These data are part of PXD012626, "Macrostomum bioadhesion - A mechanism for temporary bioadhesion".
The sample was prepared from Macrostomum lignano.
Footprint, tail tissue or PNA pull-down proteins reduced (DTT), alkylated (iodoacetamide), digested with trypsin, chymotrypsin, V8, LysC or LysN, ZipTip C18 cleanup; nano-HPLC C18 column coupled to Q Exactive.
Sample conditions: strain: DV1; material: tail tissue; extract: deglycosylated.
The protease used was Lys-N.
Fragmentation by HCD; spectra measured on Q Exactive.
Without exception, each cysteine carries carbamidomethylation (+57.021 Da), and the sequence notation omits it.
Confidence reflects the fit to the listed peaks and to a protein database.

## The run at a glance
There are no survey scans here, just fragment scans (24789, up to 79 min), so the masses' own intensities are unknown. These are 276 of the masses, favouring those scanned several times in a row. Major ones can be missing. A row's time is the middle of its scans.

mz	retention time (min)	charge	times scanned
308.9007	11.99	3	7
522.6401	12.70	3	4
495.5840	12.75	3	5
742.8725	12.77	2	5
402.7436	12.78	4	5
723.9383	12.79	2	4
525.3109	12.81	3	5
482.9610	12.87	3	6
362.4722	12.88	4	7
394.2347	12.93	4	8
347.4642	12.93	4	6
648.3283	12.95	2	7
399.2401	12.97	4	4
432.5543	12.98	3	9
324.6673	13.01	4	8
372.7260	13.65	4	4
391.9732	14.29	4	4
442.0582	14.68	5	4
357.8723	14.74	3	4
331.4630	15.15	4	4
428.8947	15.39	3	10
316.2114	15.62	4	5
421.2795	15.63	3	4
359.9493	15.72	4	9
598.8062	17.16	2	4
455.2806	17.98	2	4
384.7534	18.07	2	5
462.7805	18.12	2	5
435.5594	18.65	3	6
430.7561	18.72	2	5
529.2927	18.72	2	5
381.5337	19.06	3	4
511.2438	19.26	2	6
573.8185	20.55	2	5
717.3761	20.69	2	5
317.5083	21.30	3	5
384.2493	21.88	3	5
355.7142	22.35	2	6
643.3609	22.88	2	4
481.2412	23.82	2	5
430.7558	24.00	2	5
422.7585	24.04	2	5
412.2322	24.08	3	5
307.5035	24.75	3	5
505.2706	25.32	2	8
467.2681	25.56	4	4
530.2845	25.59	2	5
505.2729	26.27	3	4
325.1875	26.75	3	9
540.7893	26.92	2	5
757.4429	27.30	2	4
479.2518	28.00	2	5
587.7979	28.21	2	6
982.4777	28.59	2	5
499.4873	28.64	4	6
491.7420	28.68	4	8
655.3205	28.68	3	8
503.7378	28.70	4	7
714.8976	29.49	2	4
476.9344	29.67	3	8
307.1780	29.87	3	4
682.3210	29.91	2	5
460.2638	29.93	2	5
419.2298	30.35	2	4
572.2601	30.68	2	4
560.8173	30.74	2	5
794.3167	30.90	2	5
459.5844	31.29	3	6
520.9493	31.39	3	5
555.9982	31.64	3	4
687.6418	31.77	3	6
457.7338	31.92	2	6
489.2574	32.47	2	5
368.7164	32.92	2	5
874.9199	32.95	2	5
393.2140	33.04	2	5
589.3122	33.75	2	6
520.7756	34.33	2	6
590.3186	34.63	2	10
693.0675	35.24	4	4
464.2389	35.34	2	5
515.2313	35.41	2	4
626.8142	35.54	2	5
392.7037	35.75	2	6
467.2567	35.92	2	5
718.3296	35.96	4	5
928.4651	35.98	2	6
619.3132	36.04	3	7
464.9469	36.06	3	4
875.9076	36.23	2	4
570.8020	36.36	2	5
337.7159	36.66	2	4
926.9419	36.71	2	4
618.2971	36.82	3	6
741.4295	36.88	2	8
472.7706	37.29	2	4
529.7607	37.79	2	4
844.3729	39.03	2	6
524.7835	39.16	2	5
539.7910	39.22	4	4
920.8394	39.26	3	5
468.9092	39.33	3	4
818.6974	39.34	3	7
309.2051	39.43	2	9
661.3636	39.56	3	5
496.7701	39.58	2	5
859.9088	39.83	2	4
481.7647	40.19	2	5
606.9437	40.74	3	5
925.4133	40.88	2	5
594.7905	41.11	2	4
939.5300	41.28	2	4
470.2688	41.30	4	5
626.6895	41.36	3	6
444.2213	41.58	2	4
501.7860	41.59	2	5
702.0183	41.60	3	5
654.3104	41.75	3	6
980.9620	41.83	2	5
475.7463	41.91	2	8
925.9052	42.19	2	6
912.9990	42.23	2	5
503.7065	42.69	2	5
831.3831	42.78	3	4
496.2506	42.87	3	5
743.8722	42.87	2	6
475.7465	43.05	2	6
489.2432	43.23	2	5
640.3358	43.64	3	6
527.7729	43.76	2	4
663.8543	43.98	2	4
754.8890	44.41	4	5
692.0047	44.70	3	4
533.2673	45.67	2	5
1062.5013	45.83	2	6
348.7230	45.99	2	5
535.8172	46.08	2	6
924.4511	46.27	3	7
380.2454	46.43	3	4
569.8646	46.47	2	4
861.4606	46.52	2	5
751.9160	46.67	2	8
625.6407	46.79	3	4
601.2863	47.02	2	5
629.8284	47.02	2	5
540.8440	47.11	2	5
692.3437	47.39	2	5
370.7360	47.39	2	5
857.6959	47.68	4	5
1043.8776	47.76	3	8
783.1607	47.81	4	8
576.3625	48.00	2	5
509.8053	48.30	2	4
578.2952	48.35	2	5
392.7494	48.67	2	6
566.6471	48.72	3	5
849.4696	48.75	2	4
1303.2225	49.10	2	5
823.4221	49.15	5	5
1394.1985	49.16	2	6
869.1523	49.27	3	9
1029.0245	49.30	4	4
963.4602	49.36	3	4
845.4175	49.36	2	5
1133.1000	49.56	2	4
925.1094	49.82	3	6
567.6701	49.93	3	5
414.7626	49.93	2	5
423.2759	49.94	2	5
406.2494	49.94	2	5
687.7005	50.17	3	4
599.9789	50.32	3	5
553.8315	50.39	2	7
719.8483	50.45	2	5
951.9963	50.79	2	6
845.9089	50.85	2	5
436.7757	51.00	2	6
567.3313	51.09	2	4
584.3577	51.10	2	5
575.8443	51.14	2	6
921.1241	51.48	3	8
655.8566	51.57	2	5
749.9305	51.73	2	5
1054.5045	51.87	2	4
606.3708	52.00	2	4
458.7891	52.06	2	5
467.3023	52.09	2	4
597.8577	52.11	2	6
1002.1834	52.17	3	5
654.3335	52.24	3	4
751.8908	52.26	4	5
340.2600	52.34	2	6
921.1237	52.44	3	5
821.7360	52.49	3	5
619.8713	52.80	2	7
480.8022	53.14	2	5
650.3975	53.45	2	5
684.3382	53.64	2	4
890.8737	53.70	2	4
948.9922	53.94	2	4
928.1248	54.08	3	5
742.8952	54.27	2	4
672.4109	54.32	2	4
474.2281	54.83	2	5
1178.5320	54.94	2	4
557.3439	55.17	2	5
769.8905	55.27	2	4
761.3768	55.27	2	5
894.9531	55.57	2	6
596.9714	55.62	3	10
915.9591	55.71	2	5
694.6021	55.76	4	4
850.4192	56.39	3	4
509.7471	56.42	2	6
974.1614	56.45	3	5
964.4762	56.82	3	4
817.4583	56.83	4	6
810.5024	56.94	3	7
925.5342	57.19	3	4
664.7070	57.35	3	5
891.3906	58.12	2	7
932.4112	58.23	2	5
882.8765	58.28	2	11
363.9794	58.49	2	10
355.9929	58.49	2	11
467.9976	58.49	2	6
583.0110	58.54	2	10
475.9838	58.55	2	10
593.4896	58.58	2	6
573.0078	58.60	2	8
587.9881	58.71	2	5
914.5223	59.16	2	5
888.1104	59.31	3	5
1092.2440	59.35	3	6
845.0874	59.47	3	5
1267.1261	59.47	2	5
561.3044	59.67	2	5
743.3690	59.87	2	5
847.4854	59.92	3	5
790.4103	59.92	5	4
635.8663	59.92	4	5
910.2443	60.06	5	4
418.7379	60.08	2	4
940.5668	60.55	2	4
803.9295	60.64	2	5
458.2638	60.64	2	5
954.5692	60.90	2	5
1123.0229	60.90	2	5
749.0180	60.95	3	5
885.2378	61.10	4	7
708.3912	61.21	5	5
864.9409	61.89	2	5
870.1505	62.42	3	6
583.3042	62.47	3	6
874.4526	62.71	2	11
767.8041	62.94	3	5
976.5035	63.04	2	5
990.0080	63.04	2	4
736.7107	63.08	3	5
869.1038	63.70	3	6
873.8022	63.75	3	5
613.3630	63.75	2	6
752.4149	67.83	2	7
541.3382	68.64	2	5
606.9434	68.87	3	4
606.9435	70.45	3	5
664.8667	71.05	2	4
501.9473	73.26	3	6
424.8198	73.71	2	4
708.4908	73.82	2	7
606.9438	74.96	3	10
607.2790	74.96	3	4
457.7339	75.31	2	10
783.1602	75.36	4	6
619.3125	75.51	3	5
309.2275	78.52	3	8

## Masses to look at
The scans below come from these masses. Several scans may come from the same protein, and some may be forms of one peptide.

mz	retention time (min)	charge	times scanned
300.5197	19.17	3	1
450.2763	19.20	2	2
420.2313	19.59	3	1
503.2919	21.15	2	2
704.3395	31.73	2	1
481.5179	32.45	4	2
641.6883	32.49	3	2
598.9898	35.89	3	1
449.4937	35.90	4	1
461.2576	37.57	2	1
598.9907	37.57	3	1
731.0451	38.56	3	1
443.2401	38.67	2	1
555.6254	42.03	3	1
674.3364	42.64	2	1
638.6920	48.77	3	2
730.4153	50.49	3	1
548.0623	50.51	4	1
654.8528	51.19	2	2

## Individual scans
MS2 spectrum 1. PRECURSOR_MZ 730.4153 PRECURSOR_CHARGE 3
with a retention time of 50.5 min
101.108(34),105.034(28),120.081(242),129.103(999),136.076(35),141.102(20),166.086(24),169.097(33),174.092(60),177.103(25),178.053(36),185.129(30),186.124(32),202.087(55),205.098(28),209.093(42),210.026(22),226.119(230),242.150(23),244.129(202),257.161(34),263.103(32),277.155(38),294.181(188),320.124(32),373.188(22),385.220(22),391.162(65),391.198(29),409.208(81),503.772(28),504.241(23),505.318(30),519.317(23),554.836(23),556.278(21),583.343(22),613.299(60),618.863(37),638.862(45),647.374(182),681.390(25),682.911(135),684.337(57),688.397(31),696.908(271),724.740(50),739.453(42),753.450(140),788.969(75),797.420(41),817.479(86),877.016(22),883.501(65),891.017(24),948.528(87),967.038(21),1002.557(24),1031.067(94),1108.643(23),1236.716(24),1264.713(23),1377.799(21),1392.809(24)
What each peak is:
696.908,b(16)^2
120.081,immonium F
244.129,int. DK
294.181,y(2)
647.374,b(15)^2
753.450,b(17)^2
1031.067,y(22)^2
948.528,b(21)^2
817.479,b(19)^2
409.208,y(3)
788.969,b(18)^2
391.162,int. AGFD
613.299,y(5)
684.337,y(6)
724.740,p-NH3^3
638.862,b(15)-NH3^2
797.420,y(7)
277.155,y(2)-NH3
618.863,b(14)^2
101.108,a(1)
257.161,b(3)
169.097,b(2)-NH3
320.124,int. GFD
263.103,int. FD
186.124,b(2)
688.397,b(16)-NH3^2
185.129,int. LA
391.198,y(3)-H2O
503.772,y(10)-H2O^2
205.098,int. GF
177.103,int. GF-CO
166.086,y(1)
1392.809,b(16)
1002.557,y(21)^2
1236.716,b(14)
891.017,b(20)^2
554.836,b(12)^2
242.150,int. LAG
519.317,b(11)^2
385.220,b(5)
583.343,b(13)^2
556.278,y(4)
967.038,y(20)^2
Likeliest peptide: KGAGANILRGVAGAGVLAGFDKF
Estimated probability: 99%

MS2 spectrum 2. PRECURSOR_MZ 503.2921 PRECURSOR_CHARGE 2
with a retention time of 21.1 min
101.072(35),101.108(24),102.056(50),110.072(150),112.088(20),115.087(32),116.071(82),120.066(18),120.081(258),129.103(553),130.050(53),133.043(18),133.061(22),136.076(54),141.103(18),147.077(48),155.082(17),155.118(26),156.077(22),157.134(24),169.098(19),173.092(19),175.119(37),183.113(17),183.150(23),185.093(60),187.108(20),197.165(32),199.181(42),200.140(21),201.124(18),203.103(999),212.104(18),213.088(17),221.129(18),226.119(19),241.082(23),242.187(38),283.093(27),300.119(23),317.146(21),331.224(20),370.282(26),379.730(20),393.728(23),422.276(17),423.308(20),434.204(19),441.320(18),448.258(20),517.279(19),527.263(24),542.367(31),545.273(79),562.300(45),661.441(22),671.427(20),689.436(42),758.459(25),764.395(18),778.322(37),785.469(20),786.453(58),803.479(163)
What each peak is:
203.103,y(2)
120.081,immonium F
803.479,b(7)
185.093,y(2)-H2O
786.453,b(7)-NH3
689.436,b(6)
242.187,b(2)
542.367,b(5)
370.282,b(3)
101.108,a(1)
300.119,y(3)-NH3
393.728,b(7)-NH3^2
661.441,a(6)
200.140,int. KA
317.146,y(3)
671.427,b(6)-H2O
448.258,int. KATF
785.469,b(7)-H2O
423.308,b(4)-H2O
434.204,int. ATFN
173.092,int. AT
764.395,y(7)
441.320,b(4)
212.104,int. NP
155.082,int. AT-H2O
Likeliest peptide: KIKATFNPS
Estimated probability: 99%

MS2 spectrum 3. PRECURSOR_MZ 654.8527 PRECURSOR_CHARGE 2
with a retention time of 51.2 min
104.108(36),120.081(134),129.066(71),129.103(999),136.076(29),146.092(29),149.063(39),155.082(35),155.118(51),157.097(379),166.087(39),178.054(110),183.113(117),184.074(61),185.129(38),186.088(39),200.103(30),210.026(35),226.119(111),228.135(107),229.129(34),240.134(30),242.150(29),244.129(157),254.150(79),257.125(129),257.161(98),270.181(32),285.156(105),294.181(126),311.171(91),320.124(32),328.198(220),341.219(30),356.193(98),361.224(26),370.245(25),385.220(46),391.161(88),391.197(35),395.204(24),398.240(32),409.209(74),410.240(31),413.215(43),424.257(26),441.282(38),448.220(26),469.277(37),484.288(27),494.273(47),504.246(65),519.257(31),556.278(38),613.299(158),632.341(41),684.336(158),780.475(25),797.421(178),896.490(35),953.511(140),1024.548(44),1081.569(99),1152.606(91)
Relative to scan 1, the neutral mass is about 880.53 Da lighter. Recurring here: that scan's y(1), y(2), y(3), y(4), y(5), y(6) and y(7).
What each peak is:
129.103,a(2)
157.097,b(2)
328.198,a(5)
797.421,y(7)
684.336,y(6)
613.299,y(5)
244.129,int. DK
953.511,y(9)
120.081,immonium F
257.125,int. AGAG
294.181,y(2)
228.135,b(3)
285.156,b(4)
1081.569,y(11)
257.161,a(4)
356.193,b(5)
1152.606,y(12)
391.161,int. AGFD
409.209,y(3)
129.066,int. AG
494.273,b(7)-H2O
385.220,a(6)
1024.548,y(10)
413.215,b(6)
166.087,y(1)
186.088,int. GAG
556.278,y(4)
185.129,int. LA
391.197,y(3)-H2O
896.490,y(8)
320.124,int. GFD
270.181,int. GVL
200.103,int. AGA
341.219,int. AGVL
242.150,int. LAG
448.220,int. GFDK
395.204,b(6)-H2O
Likeliest peptide: GVAGAGVLAGFDKF
Estimated probability: 99%

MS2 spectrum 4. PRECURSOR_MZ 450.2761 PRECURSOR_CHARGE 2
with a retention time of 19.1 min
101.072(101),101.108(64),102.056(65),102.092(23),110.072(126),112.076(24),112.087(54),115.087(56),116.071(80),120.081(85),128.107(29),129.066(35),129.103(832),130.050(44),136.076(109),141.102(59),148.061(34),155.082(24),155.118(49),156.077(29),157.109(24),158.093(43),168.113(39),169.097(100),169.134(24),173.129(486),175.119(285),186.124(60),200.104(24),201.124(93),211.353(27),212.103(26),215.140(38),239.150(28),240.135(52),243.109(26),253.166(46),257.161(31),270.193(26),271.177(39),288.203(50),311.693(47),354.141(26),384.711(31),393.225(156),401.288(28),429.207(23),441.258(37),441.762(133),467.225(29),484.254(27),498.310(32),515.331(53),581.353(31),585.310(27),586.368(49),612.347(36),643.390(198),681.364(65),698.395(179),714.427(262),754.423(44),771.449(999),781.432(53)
What each peak is:
771.449,y(8)
175.119,y(1)
714.427,y(7)
643.390,y(6)
441.762,p-NH3^2
101.072,int. GA-CO
169.097,b(2)-NH3
101.108,a(1)
186.124,b(2)
112.087,immonium R-NH3
515.331,y(4)
240.135,b(3)-NH3
288.203,y(2)
586.368,y(5)
754.423,y(8)-NH3
158.093,y(1)-NH3
271.177,y(2)-NH3
168.113,b(2)-H2O
612.347,b(7)
129.066,int. GA
498.310,y(4)-NH3
257.161,b(3)
401.288,y(3)
239.150,b(3)-H2O
243.109,int. GAN
270.193,y(2)-H2O
200.104,int. AGA
157.109,y(1)-H2O
Likeliest peptide: KGAGANILR
Estimated probability: 99%

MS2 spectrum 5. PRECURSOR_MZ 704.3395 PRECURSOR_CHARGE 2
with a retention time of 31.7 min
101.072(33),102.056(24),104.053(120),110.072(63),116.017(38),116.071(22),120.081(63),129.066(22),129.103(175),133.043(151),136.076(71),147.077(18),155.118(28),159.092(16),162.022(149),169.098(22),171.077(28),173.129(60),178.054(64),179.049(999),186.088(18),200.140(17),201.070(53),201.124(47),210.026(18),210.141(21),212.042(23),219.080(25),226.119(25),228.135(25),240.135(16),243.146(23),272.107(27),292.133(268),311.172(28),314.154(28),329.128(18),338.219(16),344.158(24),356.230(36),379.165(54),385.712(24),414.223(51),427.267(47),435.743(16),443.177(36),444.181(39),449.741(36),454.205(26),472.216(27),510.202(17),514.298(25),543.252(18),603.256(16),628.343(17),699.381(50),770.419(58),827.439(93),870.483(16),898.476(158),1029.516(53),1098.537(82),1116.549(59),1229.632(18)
What each peak is:
179.049,y(1)
292.133,y(2)
898.476,b(11)
133.043,immonium C(cam)
104.053,immonium M
827.439,b(10)
1098.537,b(13)-H2O
173.129,int. SL-CO
1116.549,b(13)
770.419,b(9)
379.165,y(3)
1029.516,b(12)
201.070,int. MS-H2O
414.223,b(10)^2
699.381,b(8)
427.267,b(4)
201.124,int. SL
449.741,b(11)^2
356.230,b(3)
101.072,int. GA-CO
219.080,int. MS
228.135,int. NI
226.119,b(2)-NH3
514.298,b(5)
385.712,b(9)^2
243.146,b(2)
129.066,int. GA
1229.632,b(14)
186.088,int. GGA
628.343,b(7)
200.140,int. NI-CO
510.202,y(4)
870.483,a(11)
338.219,b(3)-H2O
Likeliest peptide: KNIASGGAAGAMSLC
Estimated probability: 99%

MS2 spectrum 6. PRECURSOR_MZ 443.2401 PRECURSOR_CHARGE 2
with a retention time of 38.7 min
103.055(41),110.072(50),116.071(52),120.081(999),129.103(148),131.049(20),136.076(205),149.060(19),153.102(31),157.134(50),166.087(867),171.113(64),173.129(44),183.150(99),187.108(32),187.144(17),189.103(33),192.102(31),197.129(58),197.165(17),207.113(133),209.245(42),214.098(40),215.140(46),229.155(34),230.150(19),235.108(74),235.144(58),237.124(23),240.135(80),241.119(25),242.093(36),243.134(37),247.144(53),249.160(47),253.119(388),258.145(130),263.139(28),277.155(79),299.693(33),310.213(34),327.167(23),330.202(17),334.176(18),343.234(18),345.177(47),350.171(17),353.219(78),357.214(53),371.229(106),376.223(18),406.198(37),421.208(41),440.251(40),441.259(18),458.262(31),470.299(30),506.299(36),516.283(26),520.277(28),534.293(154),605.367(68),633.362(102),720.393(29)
What each peak is:
120.081,immonium F
166.087,y(1)
253.119,y(2)
136.076,immonium Y
534.293,b(4)
258.145,b(2)
371.229,b(3)
633.362,b(5)
240.135,b(2)-H2O
277.155,int. IY
353.219,b(3)-H2O
235.108,y(2)-H2O
605.367,a(5)
235.144,int. YV-CO
249.160,int. IY-CO
215.140,int. EI-CO
406.198,int. EIY
243.134,int. EI
506.299,a(4)
187.108,int. VS
720.393,b(6)
263.139,int. YV
516.283,b(4)-H2O
241.119,b(2)-NH3
230.150,a(2)
376.223,int. IYV
343.234,a(3)
334.176,y(3)-H2O
350.171,int. YVS
Likeliest peptide: KEIYVSF
Estimated probability: 99%

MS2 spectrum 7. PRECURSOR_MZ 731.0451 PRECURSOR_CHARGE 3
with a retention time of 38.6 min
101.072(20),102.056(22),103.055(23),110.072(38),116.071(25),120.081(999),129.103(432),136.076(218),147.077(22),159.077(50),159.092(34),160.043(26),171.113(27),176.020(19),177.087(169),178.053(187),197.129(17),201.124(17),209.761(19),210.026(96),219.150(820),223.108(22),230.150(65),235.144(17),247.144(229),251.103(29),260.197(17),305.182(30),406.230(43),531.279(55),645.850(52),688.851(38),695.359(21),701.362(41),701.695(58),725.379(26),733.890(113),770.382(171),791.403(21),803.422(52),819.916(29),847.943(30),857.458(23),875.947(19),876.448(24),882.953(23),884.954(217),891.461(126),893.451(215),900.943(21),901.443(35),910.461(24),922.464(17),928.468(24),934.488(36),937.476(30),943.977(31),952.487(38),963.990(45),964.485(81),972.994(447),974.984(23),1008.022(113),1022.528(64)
What each peak is:
120.081,immonium F
219.150,a(2)
972.994,y(17)^2
247.144,b(2)
136.076,immonium Y
893.451,b(15)^2
177.087,y(2)
891.461,y(16)^2
733.890,y(13)^2
1008.022,b(17)^2
964.485,y(17)-NH3^2
230.150,int. TK
1022.528,y(18)^2
159.077,y(2)-H2O
963.990,y(17)-H2O^2
406.230,y(4)
943.977,b(16)^2
305.182,y(3)
847.943,y(15)^2
251.103,int. YS
882.953,y(16)-NH3^2
223.108,int. YS-CO
791.403,y(14)^2
201.124,int. SL
Likeliest peptide: FVYSLDYARTRLANDTKSA
Estimated probability: 99%

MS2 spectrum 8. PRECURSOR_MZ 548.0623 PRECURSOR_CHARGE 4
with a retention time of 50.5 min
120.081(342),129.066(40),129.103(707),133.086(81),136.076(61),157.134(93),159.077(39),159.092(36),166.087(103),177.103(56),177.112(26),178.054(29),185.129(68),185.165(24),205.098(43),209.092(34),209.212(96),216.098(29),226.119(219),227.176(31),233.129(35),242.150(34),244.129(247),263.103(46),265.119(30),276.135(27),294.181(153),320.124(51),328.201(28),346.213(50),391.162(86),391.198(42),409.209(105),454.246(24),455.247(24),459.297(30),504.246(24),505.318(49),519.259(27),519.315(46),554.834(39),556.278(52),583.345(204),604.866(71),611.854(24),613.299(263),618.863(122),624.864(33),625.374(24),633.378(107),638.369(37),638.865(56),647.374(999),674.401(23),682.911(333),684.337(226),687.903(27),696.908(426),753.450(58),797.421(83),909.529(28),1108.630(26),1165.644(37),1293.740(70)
Same neutral mass as scan 1, in a different charge state and at about the same time. The peaks in common include that scan's b(17)^2, y(1), y(2), y(3), y(4), y(5), y(6) and y(7).
What each peak is:
647.374,b(15)^2
696.908,b(16)^2
120.081,immonium F
613.299,y(5)
244.129,int. DK
684.337,y(6)
583.345,b(13)^2
294.181,y(2)
618.863,b(14)^2
409.209,y(3)
166.087,y(1)
157.134,int. LA-CO
391.162,int. AGFD
797.421,y(7)
1293.740,b(15)
185.129,int. LA
753.450,b(17)^2
177.103,int. GF-CO
638.865,b(15)-NH3^2
556.278,y(4)
320.124,int. GFD
519.315,b(11)^2
263.103,int. FD
205.098,int. GF
391.198,y(3)-H2O
129.066,int. GA
554.834,b(12)^2
638.369,b(15)-H2O^2
242.150,int. LAG
227.176,int. IL
687.903,b(16)-H2O^2
276.135,int. AGF
Likeliest peptide: KGAGANILRGVAGAGVLAGFDKF
Estimated probability: 99%

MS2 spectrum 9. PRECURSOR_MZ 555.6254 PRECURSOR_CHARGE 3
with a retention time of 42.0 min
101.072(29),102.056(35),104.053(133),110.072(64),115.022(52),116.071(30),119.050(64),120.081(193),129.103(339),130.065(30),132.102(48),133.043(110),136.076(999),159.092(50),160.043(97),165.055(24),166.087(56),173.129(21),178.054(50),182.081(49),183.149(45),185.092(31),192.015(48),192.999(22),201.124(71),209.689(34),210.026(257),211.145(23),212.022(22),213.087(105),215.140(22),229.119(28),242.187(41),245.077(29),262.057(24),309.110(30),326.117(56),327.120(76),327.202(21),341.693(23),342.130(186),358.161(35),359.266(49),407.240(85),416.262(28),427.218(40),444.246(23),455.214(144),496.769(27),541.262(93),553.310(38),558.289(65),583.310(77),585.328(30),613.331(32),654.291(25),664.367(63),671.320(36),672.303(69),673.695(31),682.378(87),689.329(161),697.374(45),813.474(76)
What each peak is:
136.076,immonium Y
342.130,int. PDE
689.329,b(6)
455.214,int. PDEL
104.053,immonium M
541.262,b(5)-NH3
682.378,int. PDELKV
407.240,y(7)^2
583.310,int. PDELK
813.474,y(7)
672.303,b(6)-NH3
558.289,b(5)
359.266,y(3)
132.102,y(1)
427.218,b(4)-NH3
671.320,b(6)-H2O
358.161,int. DEL
102.056,immonium E
444.246,b(4)
Likeliest peptide: KTVDNMYPDELKVL
Estimated probability: 90%

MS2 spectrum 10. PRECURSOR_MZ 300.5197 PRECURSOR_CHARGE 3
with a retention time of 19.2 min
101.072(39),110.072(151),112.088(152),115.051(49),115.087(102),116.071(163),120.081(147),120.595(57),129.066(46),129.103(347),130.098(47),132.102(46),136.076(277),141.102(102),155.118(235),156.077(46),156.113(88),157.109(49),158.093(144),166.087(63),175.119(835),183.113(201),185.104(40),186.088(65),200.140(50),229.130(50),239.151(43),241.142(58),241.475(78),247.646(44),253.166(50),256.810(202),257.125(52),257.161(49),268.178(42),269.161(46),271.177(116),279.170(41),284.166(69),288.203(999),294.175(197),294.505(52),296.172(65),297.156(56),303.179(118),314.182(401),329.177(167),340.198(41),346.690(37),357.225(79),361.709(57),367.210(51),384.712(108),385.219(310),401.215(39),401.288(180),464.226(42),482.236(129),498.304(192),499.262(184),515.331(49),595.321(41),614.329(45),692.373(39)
Same neutral mass as scan 4, at another charge and at about the same time. Recurring here: scan 4's b(3), y(1), y(2), y(3) and y(4).
What each peak is:
288.203,y(2)
175.119,y(1)
314.182,b(4)
385.219,b(5)
498.304,y(4)-NH3
499.262,b(6)
401.288,y(3)
112.088,immonium R-NH3
158.093,y(1)-NH3
482.236,b(6)-NH3
271.177,y(2)-NH3
357.225,a(5)
186.088,int. AN
296.172,b(4)-H2O
297.156,b(4)-NH3
257.125,int. GAGA
367.210,b(5)-H2O
515.331,y(4)
157.109,y(1)-H2O
257.161,b(3)
129.066,int. GA
239.151,b(3)-H2O
595.321,b(7)-NH3
101.072,int. GA-CO
Likeliest peptide: KGAGANILR
Estimated probability: 99%

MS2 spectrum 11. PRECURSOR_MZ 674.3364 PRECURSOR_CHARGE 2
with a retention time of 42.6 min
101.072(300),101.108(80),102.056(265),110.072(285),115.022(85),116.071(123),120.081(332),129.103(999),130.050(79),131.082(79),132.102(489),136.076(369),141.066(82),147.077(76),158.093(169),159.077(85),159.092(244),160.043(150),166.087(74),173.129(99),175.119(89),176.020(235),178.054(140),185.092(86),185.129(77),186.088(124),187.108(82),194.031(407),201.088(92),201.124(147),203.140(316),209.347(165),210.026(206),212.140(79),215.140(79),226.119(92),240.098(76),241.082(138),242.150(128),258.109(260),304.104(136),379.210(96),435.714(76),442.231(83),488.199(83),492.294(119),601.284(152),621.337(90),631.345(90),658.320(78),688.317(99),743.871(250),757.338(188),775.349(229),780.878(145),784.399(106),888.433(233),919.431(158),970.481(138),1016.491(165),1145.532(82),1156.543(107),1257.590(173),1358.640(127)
What each peak is:
132.102,y(1)
203.140,y(2)
101.072,immonium Q
102.056,immonium E
888.433,b(8)
775.349,b(7)
757.338,b(7)-H2O
1016.491,b(9)
601.284,b(5)
688.317,b(6)
226.119,b(2)-H2O
488.199,b(4)
442.231,y(4)-H2O
1145.532,b(10)
101.108,a(1)
185.129,y(2)-H2O
435.714,b(8)-H2O^2
Likeliest peptide: KDEDLSSLQEAL
Estimated probability: 99%

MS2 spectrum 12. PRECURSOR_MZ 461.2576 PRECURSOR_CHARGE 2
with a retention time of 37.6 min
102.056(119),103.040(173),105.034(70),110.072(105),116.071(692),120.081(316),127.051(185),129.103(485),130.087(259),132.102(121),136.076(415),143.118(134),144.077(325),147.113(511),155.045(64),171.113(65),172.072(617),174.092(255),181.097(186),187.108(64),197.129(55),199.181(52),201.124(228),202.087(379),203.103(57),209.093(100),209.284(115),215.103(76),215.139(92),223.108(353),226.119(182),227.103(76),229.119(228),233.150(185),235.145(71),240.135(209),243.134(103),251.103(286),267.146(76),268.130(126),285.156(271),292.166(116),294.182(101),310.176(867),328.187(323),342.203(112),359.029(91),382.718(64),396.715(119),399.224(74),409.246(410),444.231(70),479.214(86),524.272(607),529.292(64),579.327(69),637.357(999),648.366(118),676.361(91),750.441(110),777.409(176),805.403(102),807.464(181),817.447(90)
What each peak is:
637.357,y(5)
310.176,y(2)
172.072,b(2)
524.272,y(4)
147.113,y(1)
129.103,y(1)-H2O
136.076,immonium Y
409.246,y(3)
144.077,a(2)
328.187,int. LDV
285.156,b(3)
130.087,y(1)-NH3
201.124,int. LD-CO
229.119,int. LD
807.464,y(7)
143.118,int. GL-CO
268.130,b(3)-NH3
292.166,y(2)-H2O
342.203,int. LLD
750.441,y(6)
215.103,int. DV
267.146,b(3)-H2O
399.224,int. GLLD
171.113,int. GL
187.108,int. DV-CO
155.045,b(2)-NH3
Likeliest peptide: NGLLDVYK
Estimated probability: 99%

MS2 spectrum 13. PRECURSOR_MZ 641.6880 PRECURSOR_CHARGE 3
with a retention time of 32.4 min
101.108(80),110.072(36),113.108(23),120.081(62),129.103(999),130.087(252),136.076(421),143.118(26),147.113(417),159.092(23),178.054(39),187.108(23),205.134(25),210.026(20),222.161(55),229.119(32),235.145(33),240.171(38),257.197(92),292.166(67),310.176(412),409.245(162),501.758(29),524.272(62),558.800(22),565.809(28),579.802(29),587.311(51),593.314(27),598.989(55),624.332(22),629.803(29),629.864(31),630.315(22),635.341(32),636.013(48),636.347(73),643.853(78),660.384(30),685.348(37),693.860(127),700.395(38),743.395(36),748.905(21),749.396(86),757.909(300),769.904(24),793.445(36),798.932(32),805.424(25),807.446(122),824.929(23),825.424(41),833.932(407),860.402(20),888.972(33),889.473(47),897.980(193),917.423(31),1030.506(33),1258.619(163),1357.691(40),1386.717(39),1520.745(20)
Against scan 12, this peptide measures about 1001.54 Da heavier. The peaks in common include scan 12's y(1), y(2), y(3) and y(4).
What each peak is:
129.103,b(2)^2
136.076,immonium Y
147.113,y(1)
310.176,y(2)
833.932,y(15)^2
757.909,b(14)^2
130.087,y(1)-NH3
897.980,y(16)^2
409.245,y(3)
257.197,b(2)
749.396,b(14)-NH3^2
101.108,a(1)
643.853,b(12)^2
636.347,p-NH3^3 isotope
292.166,y(2)-H2O
524.272,y(4)
120.081,immonium F
598.989,y(16)^3
587.311,b(11)^2
636.013,p-NH3^3
889.473,y(16)-NH3^2
825.424,y(15)-NH3^2
240.171,b(2)-NH3
700.395,b(13)^2
888.972,b(16)^2
635.341,b(12)-NH3^2
229.119,int. LD
798.932,b(15)-NH3^2
805.424,y(14)^2
769.904,y(13)^2
824.929,y(15)-H2O^2
558.800,b(10)^2
748.905,b(14)-H2O^2
Likeliest peptide: KKGAGERQFNGLLDVYK
Estimated probability: 99%

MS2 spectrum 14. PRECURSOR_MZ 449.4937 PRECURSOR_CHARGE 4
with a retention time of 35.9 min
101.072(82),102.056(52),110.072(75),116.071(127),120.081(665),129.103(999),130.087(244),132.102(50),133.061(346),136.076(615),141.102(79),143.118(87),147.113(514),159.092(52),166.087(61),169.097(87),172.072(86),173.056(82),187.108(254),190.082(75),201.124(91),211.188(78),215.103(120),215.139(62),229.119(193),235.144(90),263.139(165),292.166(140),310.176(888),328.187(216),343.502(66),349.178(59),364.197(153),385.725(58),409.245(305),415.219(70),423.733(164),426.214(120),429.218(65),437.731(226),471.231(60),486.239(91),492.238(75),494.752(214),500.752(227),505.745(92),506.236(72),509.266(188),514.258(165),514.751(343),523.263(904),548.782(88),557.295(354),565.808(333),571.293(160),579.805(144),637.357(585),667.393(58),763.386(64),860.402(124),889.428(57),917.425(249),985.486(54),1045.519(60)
Relative to scan 13, this peptide measures about 128.10 Da lighter. Recurring here: that scan's y(1), y(2) and y(3). Shifted by that mass, divided by the ion's charge: that scan's b(10)^2 to 494.752 (b(9)^2 here), b(11)^2 to 523.263 (b(10)^2 here), b(12)^2 to 579.805 (b(11)^2 here).
What each peak is:
129.103,y(1)-H2O
523.263,b(10)^2
310.176,y(2)
120.081,immonium F
136.076,immonium Y
637.357,y(5)
147.113,y(1)
514.751,b(10)-NH3^2
409.245,y(3)
187.108,int. DV-CO
130.087,y(1)-NH3
437.731,b(8)^2
328.187,int. LDV
494.752,b(9)^2
229.119,int. LD
514.258,b(10)-H2O^2
263.139,int. VY
571.293,b(11)-NH3^2
364.197,b(7)^2
579.805,b(11)^2
292.166,y(2)-H2O
215.103,int. DV
486.239,b(9)-NH3^2
201.124,int. LD-CO
235.144,int. VY-CO
169.097,b(2)-NH3
172.072,int. NG
101.072,immonium Q
429.218,b(8)-NH3^2
1045.519,b(10)
471.231,int. GERQ
349.178,b(10)^3
102.056,immonium E
Likeliest peptide: KGAGERQFNGLLDVYK
Estimated probability: 99%

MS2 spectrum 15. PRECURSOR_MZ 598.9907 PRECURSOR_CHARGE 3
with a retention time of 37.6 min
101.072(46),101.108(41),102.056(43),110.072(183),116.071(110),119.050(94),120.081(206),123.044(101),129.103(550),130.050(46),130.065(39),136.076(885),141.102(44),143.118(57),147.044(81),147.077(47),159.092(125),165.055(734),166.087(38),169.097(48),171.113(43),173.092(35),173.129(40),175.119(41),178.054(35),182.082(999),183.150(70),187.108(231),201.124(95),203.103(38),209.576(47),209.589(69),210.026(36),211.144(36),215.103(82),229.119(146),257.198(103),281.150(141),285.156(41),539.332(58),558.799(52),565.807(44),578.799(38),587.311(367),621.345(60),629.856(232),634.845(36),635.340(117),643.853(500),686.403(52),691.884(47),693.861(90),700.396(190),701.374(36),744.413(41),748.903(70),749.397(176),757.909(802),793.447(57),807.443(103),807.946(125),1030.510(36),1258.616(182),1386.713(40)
Relative to scan 13, the neutral mass is about 128.09 Da lighter. Recurring here: scan 13's b(2), b(2)^2, b(10)^2, b(11)^2, b(12)^2, b(13)^2 and b(14)^2. Shifted by that mass: scan 13's y(2) to 182.082 (y(1) here), y(3) to 281.150 (y(2) here).
What each peak is:
182.082,y(1)
136.076,immonium Y
757.909,b(14)^2
129.103,b(2)^2
643.853,b(12)^2
587.311,b(11)^2
187.108,int. DV-CO
120.081,immonium F
700.396,b(13)^2
749.397,b(14)-NH3^2
229.119,int. LD
281.150,y(2)
807.946,b(15)^2 isotope
635.340,b(12)-NH3^2
807.443,b(15)^2
257.198,b(2)
201.124,int. LD-CO
215.103,int. DV
748.903,b(14)-H2O^2
143.118,int. GL-CO
558.799,b(10)^2
691.884,b(13)-NH3^2
101.072,immonium Q
171.113,int. GL
102.056,immonium E
101.108,a(1)
285.156,int. NGL
578.799,b(11)-NH3^2
634.845,b(12)-H2O^2
Likeliest peptide: KKGAGERQFNGLLDVY
Estimated probability: 90%

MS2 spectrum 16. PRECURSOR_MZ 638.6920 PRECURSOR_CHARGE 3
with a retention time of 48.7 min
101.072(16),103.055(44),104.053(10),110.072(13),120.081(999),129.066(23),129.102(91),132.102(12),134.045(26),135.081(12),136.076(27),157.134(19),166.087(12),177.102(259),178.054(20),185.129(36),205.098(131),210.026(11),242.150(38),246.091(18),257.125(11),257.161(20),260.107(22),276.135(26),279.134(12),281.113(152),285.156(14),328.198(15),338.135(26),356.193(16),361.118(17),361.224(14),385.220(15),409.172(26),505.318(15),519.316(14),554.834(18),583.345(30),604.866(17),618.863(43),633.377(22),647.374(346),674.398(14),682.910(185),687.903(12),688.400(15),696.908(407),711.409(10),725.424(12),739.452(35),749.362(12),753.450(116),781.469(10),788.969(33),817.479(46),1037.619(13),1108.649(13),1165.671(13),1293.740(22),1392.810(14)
Relative to scan 8, the neutral mass is about 275.17 Da lighter. Recurring here: that scan's b(11)^2, b(12)^2, b(13)^2, b(14)^2, b(15), b(15)^2, b(16)^2 and b(17)^2. Moved by the same mass: that scan's y(3) to 134.045 (y(1) here), y(4) to 281.113 (y(2) here), y(5) to 338.135 (y(3) here), y(6) to 409.172 (y(4) here).
What each peak is:
120.081,b(3)-H2O^2
696.908,b(16)^2
647.374,b(15)^2
177.102,int. GF-CO
281.113,y(2)
205.098,int. GF
753.450,b(17)^2
817.479,b(19)^2
618.863,b(14)^2
242.150,int. LAG
185.129,int. LA
788.969,b(18)^2
583.345,b(13)^2
134.045,y(1)
338.135,y(3)
276.135,int. AGF
409.172,y(4)
129.066,int. GA
1293.740,b(15)
257.161,b(3)
157.134,int. LA-CO
554.834,b(12)^2
101.072,int. GA-CO
356.193,int. GANI
385.220,b(5)
688.400,b(16)-NH3^2
1392.810,b(16)
285.156,int. GVAG
519.316,b(11)^2
1165.671,b(13)
1037.619,b(11)
687.903,b(16)-H2O^2
725.424,b(8)
257.125,int. GAGA
Likeliest peptide: KGAGANILRGVAGAGVLAGFD
Estimated probability: 99%

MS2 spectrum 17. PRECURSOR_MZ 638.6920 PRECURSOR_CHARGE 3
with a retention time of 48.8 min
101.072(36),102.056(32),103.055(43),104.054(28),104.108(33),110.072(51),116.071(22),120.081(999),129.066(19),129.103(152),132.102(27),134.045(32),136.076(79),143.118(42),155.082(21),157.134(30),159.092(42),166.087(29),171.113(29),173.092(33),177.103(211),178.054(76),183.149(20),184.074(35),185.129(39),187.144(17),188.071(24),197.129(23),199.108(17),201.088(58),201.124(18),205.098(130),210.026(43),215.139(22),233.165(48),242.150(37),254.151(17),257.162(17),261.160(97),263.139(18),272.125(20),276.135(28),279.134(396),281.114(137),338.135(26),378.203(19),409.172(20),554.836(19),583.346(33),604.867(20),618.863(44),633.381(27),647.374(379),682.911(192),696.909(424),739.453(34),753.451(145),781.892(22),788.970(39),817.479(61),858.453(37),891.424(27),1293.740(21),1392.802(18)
Same precursor as scan 16 and at about the same time. Shared peaks include that scan's b(16)^2, b(17)^2, b(18)^2, b(19)^2, y(1), y(2), y(3) and y(4).
What each peak is:
120.081,immonium F
696.909,b(16)^2
647.374,b(15)^2
177.103,int. GF-CO
753.451,b(17)^2
281.114,y(2)
205.098,int. GF
817.479,b(19)^2
618.863,b(14)^2
143.118,int. VA-CO
185.129,int. LA
788.970,b(18)^2
242.150,int. LAG
101.072,int. GA-CO
583.346,b(13)^2
134.045,y(1)
157.134,int. LA-CO
171.113,int. VA
276.135,int. AGF
338.135,y(3)
1293.740,b(15)
409.172,y(4)
554.836,b(12)^2
129.066,int. GA
1392.802,b(16)
257.162,b(3)
Likeliest peptide: KGAGANILRGVAGAGVLAGFD
Estimated probability: 99%

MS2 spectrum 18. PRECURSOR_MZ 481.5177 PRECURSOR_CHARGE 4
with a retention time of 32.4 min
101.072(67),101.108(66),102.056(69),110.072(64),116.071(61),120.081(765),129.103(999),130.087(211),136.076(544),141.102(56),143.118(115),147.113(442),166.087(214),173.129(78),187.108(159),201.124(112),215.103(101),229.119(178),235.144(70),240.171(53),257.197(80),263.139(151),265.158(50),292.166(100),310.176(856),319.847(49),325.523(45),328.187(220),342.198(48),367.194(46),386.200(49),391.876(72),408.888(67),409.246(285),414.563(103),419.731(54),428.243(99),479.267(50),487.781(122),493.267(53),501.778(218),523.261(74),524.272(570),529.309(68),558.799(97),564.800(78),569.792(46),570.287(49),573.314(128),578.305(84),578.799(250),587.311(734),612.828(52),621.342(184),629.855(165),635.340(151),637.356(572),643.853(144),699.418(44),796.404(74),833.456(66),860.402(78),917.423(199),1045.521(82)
The same neutral mass as scan 13, in a different charge state and at about the same time. Shared peaks include scan 13's b(2)^2, b(10)^2, b(11)^2, b(12)^2, y(1), y(2), y(3) and y(4).
What each peak is:
129.103,b(2)^2
310.176,y(2)
120.081,immonium F
587.311,b(11)^2
637.356,y(5)
524.272,y(4)
136.076,immonium Y
147.113,y(1)
409.246,y(3)
578.799,b(11)-NH3^2
328.187,int. LDV
501.778,b(9)^2
130.087,y(1)-NH3
229.119,int. LD
187.108,int. DV-CO
263.139,int. VY
635.340,b(12)-NH3^2
643.853,b(12)^2
201.124,int. LD-CO
215.103,int. DV
292.166,y(2)-H2O
428.243,b(8)^2
558.799,b(10)^2
578.305,b(11)-H2O^2
257.197,b(2)
391.876,b(11)^3
235.144,int. VY-CO
102.056,immonium E
101.072,immonium Q
101.108,a(1)
419.731,b(8)-NH3^2
240.171,b(2)-NH3
493.267,b(9)-NH3^2
Likeliest peptide: KKGAGERQFNGLLDVYK
Estimated probability: 99%

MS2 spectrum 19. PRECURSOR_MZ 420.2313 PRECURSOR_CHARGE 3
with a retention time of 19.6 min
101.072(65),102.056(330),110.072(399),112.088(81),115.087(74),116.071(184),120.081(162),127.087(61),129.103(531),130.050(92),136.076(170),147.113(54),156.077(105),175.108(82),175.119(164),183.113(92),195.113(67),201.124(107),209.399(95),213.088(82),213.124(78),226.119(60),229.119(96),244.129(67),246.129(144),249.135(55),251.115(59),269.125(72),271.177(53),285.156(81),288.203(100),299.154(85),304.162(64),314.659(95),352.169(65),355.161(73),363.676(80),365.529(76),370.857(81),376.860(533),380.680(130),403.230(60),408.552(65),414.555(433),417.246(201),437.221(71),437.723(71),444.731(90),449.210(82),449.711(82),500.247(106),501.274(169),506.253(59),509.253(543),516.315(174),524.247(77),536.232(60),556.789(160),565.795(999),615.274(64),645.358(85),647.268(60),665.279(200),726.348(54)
What each peak is:
565.795,y(9)^2
414.555,p-NH3^3
102.056,immonium E
417.246,y(3)
516.315,y(4)
501.274,y(8)^2
556.789,y(9)-H2O^2
288.203,y(2)
299.154,b(5)-NH3^2
645.358,y(5)
112.088,immonium R-NH3
363.676,b(6)-NH3^2
726.348,b(6)-NH3
271.177,y(2)-NH3
Likeliest peptide: KERAEEVERL
Estimated probability: 99%

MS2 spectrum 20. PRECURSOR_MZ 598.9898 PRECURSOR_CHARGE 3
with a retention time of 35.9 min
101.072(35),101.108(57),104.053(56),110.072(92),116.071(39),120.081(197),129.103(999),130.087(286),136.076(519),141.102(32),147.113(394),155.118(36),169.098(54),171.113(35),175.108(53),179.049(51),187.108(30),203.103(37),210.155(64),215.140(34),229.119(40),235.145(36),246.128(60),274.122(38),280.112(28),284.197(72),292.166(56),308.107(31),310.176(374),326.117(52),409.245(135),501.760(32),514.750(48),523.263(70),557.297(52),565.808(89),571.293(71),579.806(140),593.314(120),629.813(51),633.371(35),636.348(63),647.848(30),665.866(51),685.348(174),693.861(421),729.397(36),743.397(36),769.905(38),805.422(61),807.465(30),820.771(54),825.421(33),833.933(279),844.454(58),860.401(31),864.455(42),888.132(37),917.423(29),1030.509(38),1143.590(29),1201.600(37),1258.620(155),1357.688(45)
The same neutral mass as scan 14, at another charge and at about the same time. The peaks in common include scan 14's b(10)^2, b(11)^2, y(1), y(2) and y(3).
What each peak is:
129.103,y(1)-H2O
136.076,immonium Y
693.861,b(13)^2
147.113,y(1)
310.176,y(2)
130.087,y(1)-NH3
833.933,y(15)^2
120.081,immonium F
685.348,b(13)-NH3^2
579.806,b(11)^2
409.245,y(3)
593.314,p-NH3^3
284.197,int. GLL
571.293,b(11)-NH3^2
523.263,b(10)^2
636.348,b(12)^2
805.422,y(14)^2
101.108,a(1)
292.166,y(2)-H2O
169.098,b(2)-NH3
514.750,b(10)-NH3^2
229.119,int. LD
769.905,y(13)^2
743.397,b(14)^2
101.072,immonium Q
171.113,int. GL
825.421,y(15)-NH3^2
807.465,y(7)
Likeliest peptide: KGAGERQFNGLLDVYK
Estimated probability: 99%

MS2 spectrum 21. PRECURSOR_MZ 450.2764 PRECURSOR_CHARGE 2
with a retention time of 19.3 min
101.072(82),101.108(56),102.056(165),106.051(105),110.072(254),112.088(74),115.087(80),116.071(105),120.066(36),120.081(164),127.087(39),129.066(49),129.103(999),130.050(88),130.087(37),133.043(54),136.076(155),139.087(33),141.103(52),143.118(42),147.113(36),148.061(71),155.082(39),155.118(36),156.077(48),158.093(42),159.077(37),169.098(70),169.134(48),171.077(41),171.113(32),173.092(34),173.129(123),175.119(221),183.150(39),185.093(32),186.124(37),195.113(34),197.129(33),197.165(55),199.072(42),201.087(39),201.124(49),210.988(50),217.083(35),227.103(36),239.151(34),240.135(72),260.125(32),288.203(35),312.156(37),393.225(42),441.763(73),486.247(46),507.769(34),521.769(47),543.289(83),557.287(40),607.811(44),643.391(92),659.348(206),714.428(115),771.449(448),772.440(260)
Same precursor as scan 4 and at about the same time. Recurring here: scan 4's b(2), y(1), y(2), y(6), y(7) and y(8).
What each peak is:
771.449,y(8)
175.119,y(1)
714.428,y(7)
643.391,y(6)
112.088,immonium R-NH3
441.763,p-NH3^2
240.135,b(3)-NH3
169.098,b(2)-NH3
101.108,a(1)
158.093,y(1)-NH3
186.124,b(2)
288.203,y(2)
239.151,b(3)-H2O
Likeliest peptide: KGAGANILR
Estimated probability: 99%

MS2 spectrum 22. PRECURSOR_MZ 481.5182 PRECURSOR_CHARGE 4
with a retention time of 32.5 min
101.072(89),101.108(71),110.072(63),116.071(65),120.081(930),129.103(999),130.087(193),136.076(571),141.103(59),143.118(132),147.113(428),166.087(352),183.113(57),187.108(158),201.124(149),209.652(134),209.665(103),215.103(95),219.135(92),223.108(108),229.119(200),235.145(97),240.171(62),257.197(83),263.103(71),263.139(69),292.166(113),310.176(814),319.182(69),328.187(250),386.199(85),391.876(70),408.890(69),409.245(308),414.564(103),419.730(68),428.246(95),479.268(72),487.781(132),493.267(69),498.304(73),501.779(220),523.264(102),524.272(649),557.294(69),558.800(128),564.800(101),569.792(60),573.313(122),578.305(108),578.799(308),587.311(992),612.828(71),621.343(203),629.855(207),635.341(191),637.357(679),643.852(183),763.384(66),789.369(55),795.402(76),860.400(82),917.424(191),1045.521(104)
Same neutral mass as scan 13, in a different charge state and at about the same time. The peaks in common include that scan's b(2)^2, b(10)^2, b(11)^2, b(12)^2, y(1), y(2), y(3) and y(4).
What each peak is:
129.103,b(2)^2
587.311,b(11)^2
120.081,immonium F
310.176,y(2)
637.357,y(5)
524.272,y(4)
136.076,immonium Y
147.113,y(1)
409.245,y(3)
578.799,b(11)-NH3^2
328.187,int. LDV
501.779,b(9)^2
229.119,int. LD
130.087,y(1)-NH3
635.341,b(12)-NH3^2
643.852,b(12)^2
187.108,int. DV-CO
201.124,int. LD-CO
558.800,b(10)^2
292.166,y(2)-H2O
578.305,b(11)-H2O^2
235.145,int. VY-CO
428.246,b(8)^2
215.103,int. DV
101.072,immonium Q
257.197,b(2)
101.108,a(1)
391.876,b(11)^3
493.267,b(9)-NH3^2
263.139,int. VY
319.182,y(5)^2
419.730,b(8)-NH3^2
240.171,b(2)-NH3
Likeliest peptide: KKGAGERQFNGLLDVYK
Estimated probability: 99%

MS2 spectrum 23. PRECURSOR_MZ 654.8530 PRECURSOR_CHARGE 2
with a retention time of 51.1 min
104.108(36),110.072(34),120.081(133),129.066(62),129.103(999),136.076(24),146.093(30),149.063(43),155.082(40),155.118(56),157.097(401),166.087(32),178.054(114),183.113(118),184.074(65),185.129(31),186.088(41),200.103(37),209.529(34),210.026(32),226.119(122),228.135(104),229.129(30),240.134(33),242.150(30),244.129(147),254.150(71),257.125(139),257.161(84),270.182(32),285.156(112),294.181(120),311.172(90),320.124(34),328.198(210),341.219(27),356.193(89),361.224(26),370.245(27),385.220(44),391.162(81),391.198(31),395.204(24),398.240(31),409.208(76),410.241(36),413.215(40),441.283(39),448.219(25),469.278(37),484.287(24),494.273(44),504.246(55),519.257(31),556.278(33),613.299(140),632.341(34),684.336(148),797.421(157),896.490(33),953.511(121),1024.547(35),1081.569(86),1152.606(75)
The same precursor as scan 3 and at about the same time. The peaks in common include scan 3's y(5), y(6), y(7), y(8), y(9), y(10), y(11) and y(12).
What each peak is:
129.103,a(2)
157.097,b(2)
328.198,a(5)
797.421,y(7)
684.336,y(6)
244.129,int. DK
613.299,y(5)
257.125,int. AGAG
120.081,immonium F
953.511,y(9)
294.181,y(2)
285.156,b(4)
228.135,b(3)
356.193,b(5)
1081.569,y(11)
257.161,a(4)
391.162,int. AGFD
409.208,y(3)
1152.606,y(12)
129.066,int. AG
385.220,a(6)
494.273,b(7)-H2O
186.088,int. GAG
413.215,b(6)
200.103,int. AGA
1024.547,y(10)
320.124,int. GFD
896.490,y(8)
556.278,y(4)
166.087,y(1)
270.182,int. GVL
391.198,y(3)-H2O
185.129,int. LA
242.150,int. LAG
341.219,int. AGVL
448.219,int. GFDK
395.204,b(6)-H2O
Likeliest peptide: GVAGAGVLAGFDKF
Estimated probability: 99%

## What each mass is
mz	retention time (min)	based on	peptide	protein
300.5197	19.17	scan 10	KGAGANILR	ADP/ATP translocase (A0A267FYQ0)
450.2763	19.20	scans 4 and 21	KGAGANILR	ADP/ATP translocase (A0A267FYQ0)
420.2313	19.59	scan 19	KERAEEVERL	Uncharacterized protein (A0A267F2Q6)
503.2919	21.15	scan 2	KIKATFNPS	ADP/ATP translocase (A0A267FYQ0)
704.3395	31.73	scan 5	KNIASGGAAGAMSLC	ADP/ATP translocase (A0A267FYQ0)
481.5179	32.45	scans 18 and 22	KKGAGERQFNGLLDVYK	ADP/ATP translocase (A0A267FYQ0)
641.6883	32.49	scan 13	KKGAGERQFNGLLDVYK	ADP/ATP translocase (A0A267FYQ0)
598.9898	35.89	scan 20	KGAGERQFNGLLDVYK	ADP/ATP translocase (A0A267FYQ0)
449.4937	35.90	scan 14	KGAGERQFNGLLDVYK	ADP/ATP translocase (A0A267FYQ0)
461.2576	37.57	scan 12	NGLLDVYK	ADP/ATP translocase (A0A267FYQ0)
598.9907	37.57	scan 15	KKGAGERQFNGLLDVY	ADP/ATP translocase (A0A267FYQ0)
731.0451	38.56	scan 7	FVYSLDYARTRLANDTKSA	ADP/ATP translocase (A0A267FYQ0)
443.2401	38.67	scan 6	KEIYVSF	ADP/ATP translocase (A0A267FYQ0)
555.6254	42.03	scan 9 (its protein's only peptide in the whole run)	KTVDNMYPDELKVL	Uncharacterized protein (A0A267DF37) (rests on one peptide)
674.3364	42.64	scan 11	KDEDLSSLQEAL	Uncharacterized protein (A0A267F2Q6)
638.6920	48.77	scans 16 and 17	KGAGANILRGVAGAGVLAGFD	ADP/ATP translocase (A0A267FYQ0)
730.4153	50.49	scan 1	KGAGANILRGVAGAGVLAGFDKF	ADP/ATP translocase (A0A267FYQ0)
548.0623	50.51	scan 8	KGAGANILRGVAGAGVLAGFDKF	ADP/ATP translocase (A0A267FYQ0)
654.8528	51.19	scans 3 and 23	GVAGAGVLAGFDKF	ADP/ATP translocase (A0A267FYQ0)

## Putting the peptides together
- Scans 1, 2, 3, 4, 5, 6, 7, 8, 10, 12, 13, 14, 15, 16, 17, 18, 20, 21, 22 and 23: 12 peptides of ADP/ATP translocase (BOX15_Mlig015634g1, A0A267FYQ0). These scans cover residues 100-108, 119-169 and 275-304 of its 312 residues.
- Scans 11 and 19: 2 peptides of Uncharacterized protein (BOX15_Mlig013043g1, A0A267F2Q6). These scans cover residues 593-602 and 743-754 of its 1317 residues.